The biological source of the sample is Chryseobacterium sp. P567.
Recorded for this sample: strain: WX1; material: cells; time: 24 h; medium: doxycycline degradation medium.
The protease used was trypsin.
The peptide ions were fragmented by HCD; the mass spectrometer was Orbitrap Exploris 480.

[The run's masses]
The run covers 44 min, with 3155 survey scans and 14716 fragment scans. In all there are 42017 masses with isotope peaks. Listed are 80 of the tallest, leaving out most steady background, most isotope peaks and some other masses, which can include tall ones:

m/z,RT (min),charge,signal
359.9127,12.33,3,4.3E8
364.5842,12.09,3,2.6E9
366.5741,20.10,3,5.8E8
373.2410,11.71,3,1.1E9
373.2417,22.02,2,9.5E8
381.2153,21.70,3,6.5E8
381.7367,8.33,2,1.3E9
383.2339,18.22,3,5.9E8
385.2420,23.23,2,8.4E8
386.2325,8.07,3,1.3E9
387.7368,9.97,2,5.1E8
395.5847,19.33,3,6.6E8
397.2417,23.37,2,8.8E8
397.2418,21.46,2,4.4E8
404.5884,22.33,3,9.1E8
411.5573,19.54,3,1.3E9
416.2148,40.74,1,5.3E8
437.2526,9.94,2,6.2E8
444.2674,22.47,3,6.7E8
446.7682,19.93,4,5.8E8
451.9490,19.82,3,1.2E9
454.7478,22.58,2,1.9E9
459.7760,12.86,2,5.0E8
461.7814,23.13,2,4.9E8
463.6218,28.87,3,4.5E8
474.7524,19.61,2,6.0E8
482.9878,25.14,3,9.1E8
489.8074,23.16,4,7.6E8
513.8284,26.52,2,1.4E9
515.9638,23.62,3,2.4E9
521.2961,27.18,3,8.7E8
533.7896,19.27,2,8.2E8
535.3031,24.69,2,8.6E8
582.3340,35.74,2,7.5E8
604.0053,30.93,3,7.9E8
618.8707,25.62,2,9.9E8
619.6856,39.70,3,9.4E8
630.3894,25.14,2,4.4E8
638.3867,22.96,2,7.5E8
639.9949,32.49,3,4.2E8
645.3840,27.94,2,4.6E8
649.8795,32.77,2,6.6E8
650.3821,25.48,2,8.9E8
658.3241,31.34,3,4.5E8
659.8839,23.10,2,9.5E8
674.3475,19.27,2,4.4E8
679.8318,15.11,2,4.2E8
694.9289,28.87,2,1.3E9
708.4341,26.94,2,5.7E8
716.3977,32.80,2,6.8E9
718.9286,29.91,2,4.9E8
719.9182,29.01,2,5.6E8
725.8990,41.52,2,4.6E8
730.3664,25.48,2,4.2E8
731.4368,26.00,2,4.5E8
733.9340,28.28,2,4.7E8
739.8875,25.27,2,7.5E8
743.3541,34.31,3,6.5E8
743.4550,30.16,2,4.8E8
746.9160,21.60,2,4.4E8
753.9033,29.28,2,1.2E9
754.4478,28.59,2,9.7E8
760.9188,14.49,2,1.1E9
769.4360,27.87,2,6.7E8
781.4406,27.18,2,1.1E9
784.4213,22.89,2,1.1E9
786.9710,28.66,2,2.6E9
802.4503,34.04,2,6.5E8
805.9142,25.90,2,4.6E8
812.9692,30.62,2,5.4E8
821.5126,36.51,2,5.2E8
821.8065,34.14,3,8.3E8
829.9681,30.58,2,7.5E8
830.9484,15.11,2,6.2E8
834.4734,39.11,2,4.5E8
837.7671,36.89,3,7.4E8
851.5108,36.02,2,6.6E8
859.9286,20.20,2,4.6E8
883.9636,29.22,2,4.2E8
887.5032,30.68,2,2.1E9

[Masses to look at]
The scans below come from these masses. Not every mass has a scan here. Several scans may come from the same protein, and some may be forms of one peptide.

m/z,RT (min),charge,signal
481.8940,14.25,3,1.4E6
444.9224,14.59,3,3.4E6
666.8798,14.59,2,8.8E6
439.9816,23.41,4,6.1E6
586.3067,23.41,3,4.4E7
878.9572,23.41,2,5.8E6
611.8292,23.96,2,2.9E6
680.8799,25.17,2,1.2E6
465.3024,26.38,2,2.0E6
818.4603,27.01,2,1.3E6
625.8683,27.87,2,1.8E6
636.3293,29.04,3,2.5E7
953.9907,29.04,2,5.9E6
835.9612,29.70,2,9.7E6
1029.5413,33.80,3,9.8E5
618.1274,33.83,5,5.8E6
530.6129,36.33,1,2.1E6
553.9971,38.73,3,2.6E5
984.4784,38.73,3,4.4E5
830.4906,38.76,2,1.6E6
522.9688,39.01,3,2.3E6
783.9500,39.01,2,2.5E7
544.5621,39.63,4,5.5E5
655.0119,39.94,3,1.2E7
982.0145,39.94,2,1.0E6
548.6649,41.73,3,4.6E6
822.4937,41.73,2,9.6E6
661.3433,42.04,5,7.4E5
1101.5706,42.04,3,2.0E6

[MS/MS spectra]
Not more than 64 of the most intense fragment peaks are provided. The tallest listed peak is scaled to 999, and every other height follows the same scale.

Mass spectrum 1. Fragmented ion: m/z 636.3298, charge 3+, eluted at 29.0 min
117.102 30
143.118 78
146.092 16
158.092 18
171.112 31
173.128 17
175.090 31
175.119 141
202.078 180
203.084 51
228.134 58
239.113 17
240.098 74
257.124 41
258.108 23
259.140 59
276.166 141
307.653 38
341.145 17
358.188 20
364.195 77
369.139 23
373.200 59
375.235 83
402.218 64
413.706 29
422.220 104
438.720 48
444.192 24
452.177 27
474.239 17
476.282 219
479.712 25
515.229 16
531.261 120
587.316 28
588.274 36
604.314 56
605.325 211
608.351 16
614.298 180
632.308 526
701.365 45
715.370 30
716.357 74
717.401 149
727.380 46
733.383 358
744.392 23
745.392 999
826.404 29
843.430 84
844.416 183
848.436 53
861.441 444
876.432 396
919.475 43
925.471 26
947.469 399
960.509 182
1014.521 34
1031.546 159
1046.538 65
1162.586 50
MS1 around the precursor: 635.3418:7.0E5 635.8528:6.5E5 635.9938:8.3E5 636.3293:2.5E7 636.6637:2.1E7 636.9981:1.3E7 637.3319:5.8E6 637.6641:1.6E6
Candidate: [+229.1629]-GDETLMAVQQETVTR, 99%
From: Uncharacterized protein (EU348_05815, A0A411DK34, Chryseobacterium indologenes)
Explained peaks:
mz,ion
143.118,int AV-CO
158.092,y1-NH3+
171.112,int AV
175.090,int MA-CO
175.119,y1+
203.084,int MA
228.134,int VQ
240.098,int QE-H2O
257.124,int QQ
258.108,int QE
259.140,y2-NH3+
276.166,y2+
358.188,y6-H2O++
375.235,y3+
402.218,b2+
422.220,y7-H2O++
476.282,y4+
531.261,b3+
587.316,y5-H2O+
604.314,a4+
605.325,y5+
614.298,b4-H2O+
632.308,b4+
715.370,y6-H2O+
716.357,y6-NH3+
717.401,a5+
727.380,b5-H2O+
733.383,y6+
745.392,b5+
843.430,y7-H2O+
844.416,y7-NH3+
848.436,a6+
861.441,y7+
876.432,b6+
919.475,a7+
947.469,b7+
960.509,y8+
1014.521,y9-NH3+
1031.546,y9+
1046.538,b8+
1162.586,y10+

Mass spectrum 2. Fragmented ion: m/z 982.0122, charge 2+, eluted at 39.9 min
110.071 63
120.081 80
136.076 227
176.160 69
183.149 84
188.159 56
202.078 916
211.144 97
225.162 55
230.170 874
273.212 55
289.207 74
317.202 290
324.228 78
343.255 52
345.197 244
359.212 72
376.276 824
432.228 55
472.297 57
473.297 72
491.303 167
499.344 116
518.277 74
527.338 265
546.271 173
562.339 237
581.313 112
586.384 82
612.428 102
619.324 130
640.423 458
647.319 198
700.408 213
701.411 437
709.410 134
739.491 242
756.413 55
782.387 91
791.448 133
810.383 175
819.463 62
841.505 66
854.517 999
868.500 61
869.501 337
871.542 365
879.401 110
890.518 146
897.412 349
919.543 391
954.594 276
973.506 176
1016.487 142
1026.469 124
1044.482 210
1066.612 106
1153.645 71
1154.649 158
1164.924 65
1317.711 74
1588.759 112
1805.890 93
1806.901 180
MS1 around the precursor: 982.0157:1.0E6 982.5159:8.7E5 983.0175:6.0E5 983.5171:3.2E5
Candidate: [+229.1629]-DSNTYSFPLFADK[+229.1629], 99%
From: histidine kinase (EU348_17770, A0A411DRG4, Chryseobacterium indologenes)
Explained peaks:
mz,ion
120.081,Imm-F
136.076,Imm-Y
230.170,tag ion
317.202,a1+
345.197,b1+
376.276,y1+
432.228,b2+
491.303,y2+
518.277,a3+
546.271,b3+
562.339,y3+
619.324,a4+
647.319,b4+
709.410,y4+
782.387,a5+
810.383,b5+
879.401,b6-H2O+
897.412,b6+
919.543,y6+
973.506,parent-NH3++
1016.487,a7+
1026.469,b7-H2O+
1044.482,b7+
1066.612,y7+
1153.645,y8+

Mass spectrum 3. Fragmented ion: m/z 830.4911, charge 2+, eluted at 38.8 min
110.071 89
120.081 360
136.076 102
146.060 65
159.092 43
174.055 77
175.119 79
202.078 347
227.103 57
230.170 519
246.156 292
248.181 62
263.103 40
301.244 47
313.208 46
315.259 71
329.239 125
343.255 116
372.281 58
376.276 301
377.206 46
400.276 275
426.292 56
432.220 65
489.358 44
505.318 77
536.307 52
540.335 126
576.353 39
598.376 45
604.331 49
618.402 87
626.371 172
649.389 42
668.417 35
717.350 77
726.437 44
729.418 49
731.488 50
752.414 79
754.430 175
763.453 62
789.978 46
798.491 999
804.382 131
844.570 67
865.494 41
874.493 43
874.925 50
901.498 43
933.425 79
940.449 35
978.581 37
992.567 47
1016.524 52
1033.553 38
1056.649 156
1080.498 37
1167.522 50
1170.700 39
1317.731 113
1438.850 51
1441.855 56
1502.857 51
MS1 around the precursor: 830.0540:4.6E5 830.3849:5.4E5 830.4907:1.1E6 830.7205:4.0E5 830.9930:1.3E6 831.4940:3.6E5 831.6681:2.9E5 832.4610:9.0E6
Candidate: [+229.1629]-M[+15.9949]LNPDIILEK[+229.1629], 90%
From: Alpha/beta hydrolase (EG352_11005, A0AAD1DVB6, Chryseobacterium indologenes)
Explained peaks:
mz,ion
230.170,tag ion
376.276,y1+
377.206,b1+
426.292,b2-CH4SO+
505.318,y2+
540.335,b3-CH4SO+
604.331,b3+
618.402,y3+
731.488,y4+
752.414,b5-CH4SO+
798.491,parent-CH4SO++
844.570,y5+
865.494,b6-CH4SO+
978.581,b7-CH4SO+
1056.649,y7+
1170.700,y8+

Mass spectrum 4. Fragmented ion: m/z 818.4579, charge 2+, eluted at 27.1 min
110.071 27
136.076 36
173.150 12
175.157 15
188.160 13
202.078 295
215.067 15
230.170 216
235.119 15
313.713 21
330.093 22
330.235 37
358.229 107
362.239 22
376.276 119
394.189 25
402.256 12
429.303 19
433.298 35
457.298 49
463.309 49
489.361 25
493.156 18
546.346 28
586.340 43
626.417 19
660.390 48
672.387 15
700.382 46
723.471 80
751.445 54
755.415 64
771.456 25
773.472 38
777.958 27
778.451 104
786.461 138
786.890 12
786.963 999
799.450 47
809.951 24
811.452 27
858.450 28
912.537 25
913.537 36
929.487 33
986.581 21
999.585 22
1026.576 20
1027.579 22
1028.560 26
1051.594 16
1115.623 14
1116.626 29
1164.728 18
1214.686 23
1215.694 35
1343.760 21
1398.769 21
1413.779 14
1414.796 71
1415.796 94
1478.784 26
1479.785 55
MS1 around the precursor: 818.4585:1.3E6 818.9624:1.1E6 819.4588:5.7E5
Candidate: [+229.1629]-QVENVLNM[+15.9949]SK[+229.1629], 99%
From: histidine kinase (EU348_17770, A0A411DRG4, Chryseobacterium indologenes)
Explained peaks:
mz,ion
230.170,tag ion
330.235,a1+
358.229,b1+
376.276,y1+
429.303,a2+
457.298,b2+
463.309,y2+
546.346,y3-CH4SO+
586.340,b3+
660.390,y4-CH4SO+
672.387,a4+
700.382,b4+
771.456,a5+
773.472,y5-CH4SO+
786.461,parent-CH4SO++
799.450,b5+
809.951,parent-NH3++
912.537,b6+
986.581,y7-CH4SO+
1026.576,b7+
1027.579,b7+ isotope
1115.623,y8-CH4SO+

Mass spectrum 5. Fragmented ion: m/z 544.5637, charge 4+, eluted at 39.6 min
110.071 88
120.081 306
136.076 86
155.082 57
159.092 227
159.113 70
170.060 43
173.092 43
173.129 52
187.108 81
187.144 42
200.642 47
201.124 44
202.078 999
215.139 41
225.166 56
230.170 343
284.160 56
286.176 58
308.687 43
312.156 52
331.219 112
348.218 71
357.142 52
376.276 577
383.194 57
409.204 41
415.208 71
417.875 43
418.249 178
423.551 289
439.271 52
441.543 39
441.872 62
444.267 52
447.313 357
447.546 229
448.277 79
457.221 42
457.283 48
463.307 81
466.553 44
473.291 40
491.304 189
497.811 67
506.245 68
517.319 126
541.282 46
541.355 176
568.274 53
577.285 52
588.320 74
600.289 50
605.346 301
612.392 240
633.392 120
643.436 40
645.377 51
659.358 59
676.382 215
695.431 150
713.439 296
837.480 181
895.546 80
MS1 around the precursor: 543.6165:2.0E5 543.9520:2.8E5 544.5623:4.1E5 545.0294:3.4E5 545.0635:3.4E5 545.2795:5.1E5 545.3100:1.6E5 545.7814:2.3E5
Candidate: [+229.1629]-TPLATISVATDSLANDK[+229.1629], 99%
From: histidine kinase (EU348_17770, A0A411DRG4, Chryseobacterium indologenes)
Explained peaks:
mz,ion
230.170,tag ion
286.176,int LAT
331.219,b1+
376.276,y1+
473.291,y2-H2O+
491.304,y2+
541.355,b3+
588.320,y3-NH3+
605.346,y3+
612.392,b4+
659.358,y4-NH3+
676.382,y4+
695.431,b5-H2O+
713.439,b5+
895.546,b7-H2O+

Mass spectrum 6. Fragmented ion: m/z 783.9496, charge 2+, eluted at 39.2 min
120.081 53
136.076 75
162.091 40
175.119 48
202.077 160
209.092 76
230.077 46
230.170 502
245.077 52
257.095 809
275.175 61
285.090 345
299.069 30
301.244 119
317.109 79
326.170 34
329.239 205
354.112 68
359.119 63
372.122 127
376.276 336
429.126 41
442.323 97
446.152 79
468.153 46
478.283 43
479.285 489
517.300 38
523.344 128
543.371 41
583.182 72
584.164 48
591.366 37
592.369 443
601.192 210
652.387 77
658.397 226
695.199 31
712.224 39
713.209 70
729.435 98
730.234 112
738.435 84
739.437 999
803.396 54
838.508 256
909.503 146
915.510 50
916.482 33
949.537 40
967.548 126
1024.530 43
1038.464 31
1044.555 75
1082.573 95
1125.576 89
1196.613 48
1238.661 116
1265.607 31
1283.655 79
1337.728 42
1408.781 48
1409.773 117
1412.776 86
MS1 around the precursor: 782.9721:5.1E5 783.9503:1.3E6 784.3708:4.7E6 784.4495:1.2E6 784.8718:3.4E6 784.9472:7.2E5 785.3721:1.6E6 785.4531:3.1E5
Candidate: [+229.1629]-VITDAWEFK[+229.1629], 99%
From: XRE family transcriptional regulator (EU348_19480, A0A411DS86, Chryseobacterium indologenes)
Explained peaks:
mz,ion
120.081,Imm-F
230.170,tag ion
301.244,a1+
329.239,b1+
376.276,y1+
442.323,b2+
523.344,y2+
543.371,b3+
652.387,y3+
658.397,b4+
729.435,b5+
909.503,y5+
915.510,b6+
1024.530,y6+
1044.555,b7+
1125.576,y7+
1238.661,y8+

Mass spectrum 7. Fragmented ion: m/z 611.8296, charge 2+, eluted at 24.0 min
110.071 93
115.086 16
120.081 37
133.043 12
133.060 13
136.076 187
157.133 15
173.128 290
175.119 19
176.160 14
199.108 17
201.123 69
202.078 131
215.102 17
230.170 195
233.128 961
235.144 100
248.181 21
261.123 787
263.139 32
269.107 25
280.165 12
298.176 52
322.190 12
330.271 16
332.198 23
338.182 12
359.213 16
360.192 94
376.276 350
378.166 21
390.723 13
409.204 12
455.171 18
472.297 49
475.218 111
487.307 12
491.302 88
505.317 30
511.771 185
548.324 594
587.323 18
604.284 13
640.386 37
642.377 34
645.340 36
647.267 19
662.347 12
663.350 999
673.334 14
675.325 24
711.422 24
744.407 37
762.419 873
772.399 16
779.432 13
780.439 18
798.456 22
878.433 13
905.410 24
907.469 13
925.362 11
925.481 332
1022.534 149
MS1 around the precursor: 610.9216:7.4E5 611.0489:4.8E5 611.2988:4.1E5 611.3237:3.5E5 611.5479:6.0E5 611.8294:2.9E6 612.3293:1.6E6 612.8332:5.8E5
Candidate: SLPYVDGDK[+229.1629], 99%
From: S9 family peptidase (EU348_13910, A0A411DPE0, Chryseobacterium indologenes)
Explained peaks:
mz,ion
136.076,Imm-Y
173.128,a2+
201.123,b2+
215.102,int VD
230.170,tag ion
233.128,int PY-CO
235.144,int YV-CO
261.123,int PY
263.139,int YV
280.165,b3-H2O+
298.176,b3+
360.192,int PYV
376.276,y1+
378.166,int YVD
475.218,int PYVD
491.302,y2+
511.771,y7++
548.324,y3+
645.340,y4-H2O+
647.267,int PYVDGD
663.350,y4+
744.407,y5-H2O+
762.419,y5+
907.469,y6-H2O+
925.481,y6+
1022.534,y7+

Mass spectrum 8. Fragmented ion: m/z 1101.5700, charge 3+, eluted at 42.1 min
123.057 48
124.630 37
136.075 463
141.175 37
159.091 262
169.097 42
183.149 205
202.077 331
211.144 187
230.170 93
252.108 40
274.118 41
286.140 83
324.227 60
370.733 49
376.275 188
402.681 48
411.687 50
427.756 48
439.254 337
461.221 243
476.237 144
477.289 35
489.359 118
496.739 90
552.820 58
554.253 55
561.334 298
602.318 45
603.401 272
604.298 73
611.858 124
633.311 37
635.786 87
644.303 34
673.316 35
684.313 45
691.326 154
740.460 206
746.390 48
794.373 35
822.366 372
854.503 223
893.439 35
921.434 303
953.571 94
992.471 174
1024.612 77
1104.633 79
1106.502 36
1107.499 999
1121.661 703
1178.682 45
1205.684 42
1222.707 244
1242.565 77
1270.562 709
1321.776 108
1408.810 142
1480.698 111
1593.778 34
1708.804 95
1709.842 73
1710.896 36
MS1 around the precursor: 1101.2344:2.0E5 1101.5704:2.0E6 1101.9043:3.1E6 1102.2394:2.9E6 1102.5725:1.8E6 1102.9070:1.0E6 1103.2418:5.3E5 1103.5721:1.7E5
Candidate: [+229.1629]-MDQSMVADYPIIDWSVTPAVNHNIK[+229.1629], 99%
From: S9 family peptidase (EU348_13910, A0A411DPE0, Chryseobacterium indologenes)
Explained peaks:
mz,ion
136.075,Imm-Y
159.091,Imm-W
169.097,int PA
183.149,int PI-CO
211.144,int PI
230.170,tag ion
252.108,int NH
274.118,int WS
286.140,int VAD
324.227,int PII
370.733,y4++
376.275,y1+
427.756,y5++
439.254,int PIID
476.237,b2+
477.289,y6++
489.359,y2+
552.820,y8-NH3++
561.334,y8++
603.401,y3+
604.298,b3+
611.858,y9++
633.311,int PAVNHN
673.316,b4-H2O+
691.326,b4+
740.460,y4+
794.373,a5+
822.366,b5+
854.503,y5+
893.439,a6+
921.434,b6+
953.571,y6+
992.471,b7+
1024.612,y7+
1104.633,y8-NH3+
1107.499,b8+
1121.661,y8+
1205.684,y9-NH3+
1222.707,y9+
1242.565,a9+
1270.562,b9+
1321.776,y10+
1408.810,y11+
1480.698,b11+
1593.778,b12+
1708.804,b13+

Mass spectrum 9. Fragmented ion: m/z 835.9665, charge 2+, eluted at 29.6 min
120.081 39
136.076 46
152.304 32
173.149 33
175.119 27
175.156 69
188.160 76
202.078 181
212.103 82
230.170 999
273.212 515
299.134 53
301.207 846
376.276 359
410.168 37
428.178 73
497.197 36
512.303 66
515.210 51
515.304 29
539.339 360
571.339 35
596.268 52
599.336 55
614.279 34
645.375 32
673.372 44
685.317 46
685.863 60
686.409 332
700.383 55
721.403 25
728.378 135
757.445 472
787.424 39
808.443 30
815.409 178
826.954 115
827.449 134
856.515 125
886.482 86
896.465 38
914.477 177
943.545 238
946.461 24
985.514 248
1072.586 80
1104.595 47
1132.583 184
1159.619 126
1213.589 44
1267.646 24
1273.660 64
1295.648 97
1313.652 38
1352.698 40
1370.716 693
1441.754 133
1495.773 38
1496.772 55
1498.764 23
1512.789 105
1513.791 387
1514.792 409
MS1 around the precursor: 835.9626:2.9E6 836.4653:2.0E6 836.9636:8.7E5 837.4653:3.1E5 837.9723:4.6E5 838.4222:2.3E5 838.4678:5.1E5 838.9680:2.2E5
Candidate: [+229.1629]-APNSESVAFYK[+229.1629], 90%
From: S9 family peptidase (EU348_13910, A0A411DPE0, Chryseobacterium indologenes)
Explained peaks:
mz,ion
120.081,Imm-F
136.076,Imm-Y
212.103,int PN
230.170,tag ion
273.212,a1+
299.134,int PNS
301.207,b1+
376.276,y1+
428.178,int PNSE
512.303,b3+
515.210,int PNSES
539.339,y2+
571.339,a4+
599.336,b4+
614.279,int PNSESV
685.863,y10++
686.409,y3+
700.383,a5+
728.378,b5+
757.445,y4+
815.409,b6+
826.954,parent-H2O++
827.449,parent-NH3++
856.515,y5+
886.482,a7+
896.465,b7-H2O+
914.477,b7+
943.545,y6+
985.514,b8+
1072.586,y7+
1104.595,a9+
1132.583,b9+
1159.619,y8+
1267.646,a10+
1273.660,y9+
1295.648,b10+
1352.698,y10-H2O+
1370.716,y10+

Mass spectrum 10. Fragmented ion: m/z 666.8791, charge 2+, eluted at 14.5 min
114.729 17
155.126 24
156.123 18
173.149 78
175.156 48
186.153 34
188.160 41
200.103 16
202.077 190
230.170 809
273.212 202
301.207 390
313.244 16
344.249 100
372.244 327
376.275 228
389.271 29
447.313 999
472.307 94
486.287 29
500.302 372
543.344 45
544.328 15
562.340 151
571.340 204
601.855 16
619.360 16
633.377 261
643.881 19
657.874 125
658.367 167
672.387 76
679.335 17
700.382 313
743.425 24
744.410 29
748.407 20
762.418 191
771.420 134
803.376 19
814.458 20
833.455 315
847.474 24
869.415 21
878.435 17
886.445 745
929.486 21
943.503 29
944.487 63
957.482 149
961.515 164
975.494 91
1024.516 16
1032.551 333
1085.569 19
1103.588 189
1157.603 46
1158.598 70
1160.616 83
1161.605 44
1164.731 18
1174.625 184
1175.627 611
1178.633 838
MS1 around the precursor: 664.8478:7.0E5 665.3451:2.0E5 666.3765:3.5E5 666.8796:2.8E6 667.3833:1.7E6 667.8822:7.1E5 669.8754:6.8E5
Candidate: [+229.1629]-AAQAEADAK[+229.1629], 99%
From: Small ribosomal subunit protein bS16 (rpsP, A0A411DJU2, Chryseobacterium indologenes)
Explained peaks:
mz,ion
200.103,int AQ
230.170,tag ion
273.212,a1+
301.207,b1+
344.249,a2+
372.244,b2+
376.275,y1+
447.313,y2+
472.307,a3+
500.302,b3+
543.344,a4+
544.328,y3-H2O+
562.340,y3+
571.340,b4+
633.377,y4+
657.874,parent-H2O++
658.367,parent-NH3++
672.387,a5+
700.382,b5+
743.425,a6+
744.410,y5-H2O+
762.418,y5+
771.420,b6+
833.455,y6+
869.415,b7-NH3+
886.445,b7+
929.486,a8+
943.503,y7-H2O+
944.487,y7-NH3+
957.482,b8+
961.515,y7+
1032.551,y8+

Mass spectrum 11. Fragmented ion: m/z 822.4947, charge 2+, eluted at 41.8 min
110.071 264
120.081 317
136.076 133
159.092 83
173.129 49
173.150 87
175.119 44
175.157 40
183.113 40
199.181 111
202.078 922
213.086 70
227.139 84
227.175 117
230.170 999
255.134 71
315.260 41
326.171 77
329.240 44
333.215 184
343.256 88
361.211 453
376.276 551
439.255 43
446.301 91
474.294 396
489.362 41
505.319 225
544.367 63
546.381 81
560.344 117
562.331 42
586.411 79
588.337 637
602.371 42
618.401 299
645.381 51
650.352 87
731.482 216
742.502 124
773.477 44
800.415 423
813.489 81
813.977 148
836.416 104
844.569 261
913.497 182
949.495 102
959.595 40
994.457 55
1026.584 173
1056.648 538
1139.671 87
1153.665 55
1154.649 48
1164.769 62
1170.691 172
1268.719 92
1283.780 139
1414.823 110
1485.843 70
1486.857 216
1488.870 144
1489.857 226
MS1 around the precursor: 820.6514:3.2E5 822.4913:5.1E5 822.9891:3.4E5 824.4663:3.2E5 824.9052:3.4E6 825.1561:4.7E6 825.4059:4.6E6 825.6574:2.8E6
Against scan 3, this peptide measures about 15.99 Da lighter. The peaks in common include that scan's y1+, y2+, y3+, y4+, y5+, y7+ and y8+. Shifted by that mass: that scan's b1+ to 361.211, b3+ to 588.337.
Candidate: [+229.1629]-MLNPDIILEK[+229.1629], 99%
From: Alpha/beta hydrolase (EG352_11005, A0AAD1DVB6, Chryseobacterium indologenes)
Explained peaks:
mz,ion
199.181,int II-CO
213.086,int PD
227.175,int II
230.170,tag ion
326.171,int PDI
333.215,a1+
361.211,b1+
376.276,y1+
439.255,int PDII
446.301,a2+
474.294,b2+
505.319,y2+
560.344,a3+
588.337,b3+
618.401,y3+
731.482,y4+
800.415,b5+
813.489,parent-H2O++
813.977,parent-NH3++
844.569,y5+
913.497,b6+
959.595,y6+
1026.584,b7+
1056.648,y7+
1139.671,b8+
1153.665,y8-NH3+
1170.691,y8+
1268.719,b9+
1283.780,y9+

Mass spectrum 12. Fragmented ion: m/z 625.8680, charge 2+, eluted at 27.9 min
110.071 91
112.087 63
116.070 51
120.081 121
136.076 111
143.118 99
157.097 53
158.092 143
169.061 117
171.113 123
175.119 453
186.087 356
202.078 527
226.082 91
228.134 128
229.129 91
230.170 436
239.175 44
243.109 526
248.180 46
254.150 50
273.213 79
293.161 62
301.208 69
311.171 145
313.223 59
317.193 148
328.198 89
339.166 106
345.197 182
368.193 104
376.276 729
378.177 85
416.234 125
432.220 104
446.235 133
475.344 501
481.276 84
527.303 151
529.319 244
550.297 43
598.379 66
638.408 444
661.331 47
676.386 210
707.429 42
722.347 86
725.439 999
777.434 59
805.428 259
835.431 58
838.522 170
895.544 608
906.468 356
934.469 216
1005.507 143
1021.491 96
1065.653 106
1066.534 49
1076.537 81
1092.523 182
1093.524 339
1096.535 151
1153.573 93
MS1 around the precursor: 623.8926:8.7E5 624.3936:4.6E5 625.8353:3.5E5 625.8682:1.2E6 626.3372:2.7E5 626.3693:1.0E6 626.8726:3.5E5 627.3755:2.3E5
Candidate: GQGLGLSYVK[+229.1629], 99%
From: histidine kinase (EU348_17770, A0A411DRG4, Chryseobacterium indologenes)
Explained peaks:
mz,ion
136.076,Imm-Y
143.118,int GL-CO
158.092,a2+
169.061,b2-NH3+
171.113,int GL
186.087,b2+
226.082,b3-NH3+
228.134,int GLG
230.170,tag ion
243.109,b3+
339.166,b4-NH3+
376.276,y1+
475.344,y2+
638.408,y3+
707.429,y4-H2O+
725.439,y4+
838.522,y5+
895.544,y6+
1065.653,y8+

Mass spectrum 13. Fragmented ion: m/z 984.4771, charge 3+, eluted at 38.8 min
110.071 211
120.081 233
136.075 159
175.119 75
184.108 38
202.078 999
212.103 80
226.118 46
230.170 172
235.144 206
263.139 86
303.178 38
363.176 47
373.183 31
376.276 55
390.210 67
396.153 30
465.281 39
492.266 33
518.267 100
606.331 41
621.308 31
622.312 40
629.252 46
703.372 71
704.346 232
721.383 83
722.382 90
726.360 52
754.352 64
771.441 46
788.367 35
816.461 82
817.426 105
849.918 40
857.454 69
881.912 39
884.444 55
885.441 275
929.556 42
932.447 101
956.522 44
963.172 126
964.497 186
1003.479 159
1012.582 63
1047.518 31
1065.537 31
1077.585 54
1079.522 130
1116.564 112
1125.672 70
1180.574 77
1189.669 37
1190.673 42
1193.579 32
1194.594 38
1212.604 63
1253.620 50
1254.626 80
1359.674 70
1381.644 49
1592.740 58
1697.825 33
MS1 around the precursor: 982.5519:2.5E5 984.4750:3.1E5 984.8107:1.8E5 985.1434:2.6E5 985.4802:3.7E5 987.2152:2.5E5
Candidate: YVEPQHPLTFFPNSNTDFIWQSQR, 99%
From: S9 family peptidase (EU348_13910, A0A411DPE0, Chryseobacterium indologenes)
Explained peaks:
mz,ion
110.071,Imm-H
120.081,Imm-F
136.075,Imm-Y
175.119,y1+
235.144,a2+
263.139,b2+
303.178,y2+
363.176,int PQH
373.183,y3-NH3+
390.210,y3+
518.267,y4+
606.331,int PLTFF
629.252,int PNSNTD
704.346,y5+
726.360,a6+
754.352,b6+
788.367,y13-NH3++
817.426,y6+
964.497,b8+
1047.518,b9-H2O+
1065.537,b9+
1079.522,y8+
1180.574,y9+
1194.594,b10-H2O+
1212.604,b10+
1359.674,b11+
1381.644,y11+
1592.740,y13+

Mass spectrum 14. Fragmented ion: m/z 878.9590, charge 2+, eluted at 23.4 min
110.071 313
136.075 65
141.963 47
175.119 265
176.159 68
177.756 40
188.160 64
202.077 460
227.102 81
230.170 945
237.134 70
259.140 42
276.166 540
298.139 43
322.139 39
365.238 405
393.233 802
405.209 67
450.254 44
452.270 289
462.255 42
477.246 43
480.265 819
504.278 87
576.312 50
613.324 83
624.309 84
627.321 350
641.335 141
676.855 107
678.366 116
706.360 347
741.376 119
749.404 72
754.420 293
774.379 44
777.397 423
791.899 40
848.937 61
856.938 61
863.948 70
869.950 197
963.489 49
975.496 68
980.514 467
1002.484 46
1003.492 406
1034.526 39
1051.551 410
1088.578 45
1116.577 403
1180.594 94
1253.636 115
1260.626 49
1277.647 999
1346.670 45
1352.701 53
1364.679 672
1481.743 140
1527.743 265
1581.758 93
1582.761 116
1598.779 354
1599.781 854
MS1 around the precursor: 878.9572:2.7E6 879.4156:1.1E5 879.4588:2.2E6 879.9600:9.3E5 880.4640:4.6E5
Candidate: [+229.1629]-YSPEAPEIHVETR, 99%
From: histidine kinase (EU348_17770, A0A411DRG4, Chryseobacterium indologenes)
Explained peaks:
mz,ion
110.071,Imm-H
136.075,Imm-Y
175.119,y1+
227.102,int PE
230.170,tag ion
237.134,int HV
259.140,y2-NH3+
276.166,y2+
298.139,int PEA
365.238,a1+
393.233,b1+
405.209,y3+
452.270,a2+
462.255,b2-H2O+
477.246,int PEIH
480.265,b2+
504.278,y4+
576.312,int PEIHV
624.309,y5-NH3+
627.321,b9++
641.335,y5+
676.855,b10++
678.366,a4+
706.360,b4+
741.376,b11++
749.404,a5+
754.420,y6+
777.397,b5+
791.899,b12++
869.950,parent-H2O++
963.489,y8-NH3+
975.496,a7+
980.514,y8+
1003.492,b7+
1034.526,y9-NH3+
1051.551,y9+
1088.578,a8+
1116.577,b8+
1180.594,y10+
1253.636,b9+
1260.626,y11-NH3+
1277.647,y11+
1346.670,y12-H2O+
1352.701,b10+
1364.679,y12+
1481.743,b11+

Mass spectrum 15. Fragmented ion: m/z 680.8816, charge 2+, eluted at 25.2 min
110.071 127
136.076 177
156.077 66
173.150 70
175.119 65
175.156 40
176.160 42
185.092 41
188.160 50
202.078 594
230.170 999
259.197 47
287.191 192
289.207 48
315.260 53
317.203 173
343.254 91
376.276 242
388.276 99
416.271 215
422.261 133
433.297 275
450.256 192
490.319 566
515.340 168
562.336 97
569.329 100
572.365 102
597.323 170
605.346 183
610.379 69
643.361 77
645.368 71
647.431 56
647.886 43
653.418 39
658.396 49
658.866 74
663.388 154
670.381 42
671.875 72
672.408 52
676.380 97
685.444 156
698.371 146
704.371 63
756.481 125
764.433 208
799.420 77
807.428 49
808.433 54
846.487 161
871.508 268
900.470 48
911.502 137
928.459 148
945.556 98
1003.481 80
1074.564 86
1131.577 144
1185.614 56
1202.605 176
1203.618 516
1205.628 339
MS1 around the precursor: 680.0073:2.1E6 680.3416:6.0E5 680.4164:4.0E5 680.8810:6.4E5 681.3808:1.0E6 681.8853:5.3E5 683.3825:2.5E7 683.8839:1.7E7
Candidate: [+229.1629]-GYFTTEGK[+229.1629], 99%
From: S9 family peptidase (EU348_13910, A0A411DPE0, Chryseobacterium indologenes)
Explained peaks:
mz,ion
136.076,Imm-Y
230.170,tag ion
259.197,a1+
287.191,b1+
376.276,y1+
416.271,y2-NH3+
422.261,a2+
433.297,y2+
450.256,b2+
562.336,y3+
569.329,a3+
597.323,b3+
663.388,y4+
671.875,parent-H2O++
698.371,b4+
764.433,y5+
799.420,b5+
900.470,a6+
911.502,y6+
928.459,b6+
1074.564,y7+

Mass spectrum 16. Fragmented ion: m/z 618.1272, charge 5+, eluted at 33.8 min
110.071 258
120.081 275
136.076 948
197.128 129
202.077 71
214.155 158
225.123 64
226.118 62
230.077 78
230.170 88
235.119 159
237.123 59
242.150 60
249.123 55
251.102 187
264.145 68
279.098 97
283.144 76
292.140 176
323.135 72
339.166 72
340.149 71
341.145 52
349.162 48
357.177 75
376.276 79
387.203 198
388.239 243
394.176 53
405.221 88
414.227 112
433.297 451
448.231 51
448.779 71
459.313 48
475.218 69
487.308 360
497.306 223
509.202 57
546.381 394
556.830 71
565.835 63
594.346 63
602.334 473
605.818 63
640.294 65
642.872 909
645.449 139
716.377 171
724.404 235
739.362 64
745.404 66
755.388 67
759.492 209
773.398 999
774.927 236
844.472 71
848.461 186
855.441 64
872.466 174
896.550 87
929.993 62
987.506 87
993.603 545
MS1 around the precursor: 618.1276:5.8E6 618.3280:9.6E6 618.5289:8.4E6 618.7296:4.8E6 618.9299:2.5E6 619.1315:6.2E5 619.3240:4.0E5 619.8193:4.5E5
Candidate: [+229.1629]-SAVDNGVQLDYFTYPGHPHNVIGK[+229.1629], 99%
From: S9 family peptidase (EU348_13910, A0A411DPE0, Chryseobacterium indologenes)
Explained peaks:
mz,ion
110.071,Imm-H
120.081,Imm-F
136.076,Imm-Y
214.155,int QL-CO
230.077,int DN
230.170,tag ion
235.119,int HP
242.150,int QL
249.123,int FT
251.102,int DY-CO
279.098,int DY
292.140,int PGH
349.162,int PHN
357.177,int QLD
376.276,y1+
388.239,b2+
433.297,y2+
448.231,int PHNV
448.779,y6++
459.313,a3+
487.308,b3+
497.306,y7++
546.381,y3+
565.835,y8++
594.346,y9++
602.334,b4+
640.294,int PGHPHN
642.872,y10++
645.449,y4+
716.377,b5+
724.404,y11++
745.404,a6+
755.388,b6-H2O+
759.492,y5+
773.398,b6+
774.927,y12++
844.472,a7+
848.461,y13++
855.441,b7-NH3+
872.466,b7+
896.550,y6+
929.993,y14++
987.506,y15++
993.603,y7+

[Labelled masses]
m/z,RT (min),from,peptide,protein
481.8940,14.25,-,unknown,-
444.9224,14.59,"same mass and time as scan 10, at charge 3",[+229.1629]-AAQAEADAK[+229.1629],rpsP
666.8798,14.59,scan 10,[+229.1629]-AAQAEADAK[+229.1629],rpsP
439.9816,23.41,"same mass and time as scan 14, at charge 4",[+229.1629]-YSPEAPEIHVETR,histidine kinase (A0A411DRG4)
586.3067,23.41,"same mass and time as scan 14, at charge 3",[+229.1629]-YSPEAPEIHVETR,histidine kinase (A0A411DRG4)
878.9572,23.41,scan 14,[+229.1629]-YSPEAPEIHVETR,histidine kinase (A0A411DRG4)
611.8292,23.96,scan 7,SLPYVDGDK[+229.1629],S9 family peptidase (A0A411DPE0)
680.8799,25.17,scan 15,[+229.1629]-GYFTTEGK[+229.1629],S9 family peptidase (A0A411DPE0)
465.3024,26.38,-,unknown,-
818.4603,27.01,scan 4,[+229.1629]-QVENVLNM[+15.9949]SK[+229.1629],histidine kinase (A0A411DRG4)
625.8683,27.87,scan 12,GQGLGLSYVK[+229.1629],histidine kinase (A0A411DRG4)
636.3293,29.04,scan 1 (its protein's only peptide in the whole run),[+229.1629]-GDETLMAVQQETVTR,Uncharacterized protein (A0A411DK34) (rests on one peptide)
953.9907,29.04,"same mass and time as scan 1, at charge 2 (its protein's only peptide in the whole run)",[+229.1629]-GDETLMAVQQETVTR,Uncharacterized protein (A0A411DK34) (rests on one peptide)
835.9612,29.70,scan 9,[+229.1629]-APNSESVAFYK[+229.1629],S9 family peptidase (A0A411DPE0)
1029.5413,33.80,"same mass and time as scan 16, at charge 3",[+229.1629]-SAVDNGVQLDYFTYPGHPHNVIGK[+229.1629],S9 family peptidase (A0A411DPE0)
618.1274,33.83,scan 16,[+229.1629]-SAVDNGVQLDYFTYPGHPHNVIGK[+229.1629],S9 family peptidase (A0A411DPE0)
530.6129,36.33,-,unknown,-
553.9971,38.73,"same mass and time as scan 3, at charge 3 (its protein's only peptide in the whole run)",[+229.1629]-M[+15.9949]LNPDIILEK[+229.1629],Alpha/beta hydrolase (A0AAD1DVB6) (rests on one peptide)
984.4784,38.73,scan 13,YVEPQHPLTFFPNSNTDFIWQSQR,S9 family peptidase (A0A411DPE0)
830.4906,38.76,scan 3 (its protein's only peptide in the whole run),[+229.1629]-M[+15.9949]LNPDIILEK[+229.1629],Alpha/beta hydrolase (A0AAD1DVB6) (rests on one peptide)
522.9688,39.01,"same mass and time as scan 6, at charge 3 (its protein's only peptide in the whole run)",[+229.1629]-VITDAWEFK[+229.1629],XRE family transcriptional regulator (A0A411DS86) (rests on one peptide)
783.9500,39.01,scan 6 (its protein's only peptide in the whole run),[+229.1629]-VITDAWEFK[+229.1629],XRE family transcriptional regulator (A0A411DS86) (rests on one peptide)
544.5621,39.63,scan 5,[+229.1629]-TPLATISVATDSLANDK[+229.1629],histidine kinase (A0A411DRG4)
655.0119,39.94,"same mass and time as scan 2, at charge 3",[+229.1629]-DSNTYSFPLFADK[+229.1629],histidine kinase (A0A411DRG4)
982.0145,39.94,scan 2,[+229.1629]-DSNTYSFPLFADK[+229.1629],histidine kinase (A0A411DRG4)
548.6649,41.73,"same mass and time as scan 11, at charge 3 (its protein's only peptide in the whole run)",[+229.1629]-MLNPDIILEK[+229.1629],Alpha/beta hydrolase (A0AAD1DVB6) (rests on one peptide)
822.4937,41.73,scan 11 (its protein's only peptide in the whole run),[+229.1629]-MLNPDIILEK[+229.1629],Alpha/beta hydrolase (A0AAD1DVB6) (rests on one peptide)
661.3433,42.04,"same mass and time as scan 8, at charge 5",[+229.1629]-MDQSMVADYPIIDWSVTPAVNHNIK[+229.1629],S9 family peptidase (A0A411DPE0)
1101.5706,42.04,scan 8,[+229.1629]-MDQSMVADYPIIDWSVTPAVNHNIK[+229.1629],S9 family peptidase (A0A411DPE0)

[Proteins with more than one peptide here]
- Scans 2, 4, 5, 12 and 14: 5 peptides of histidine kinase (EU348_17770, A0A411DRG4, Chryseobacterium indologenes). These scans cover residues 221-233, 303-319, 344-353, 422-434 and 476-485 of its 514 residues.
- Scans 7, 8, 9, 13, 15 and 16: 6 peptides of S9 family peptidase (EU348_13910, A0A411DPE0, Chryseobacterium indologenes). These scans cover residues 104-111, 193-228, 312-335, 566-574 and 670-693 of its 712 residues.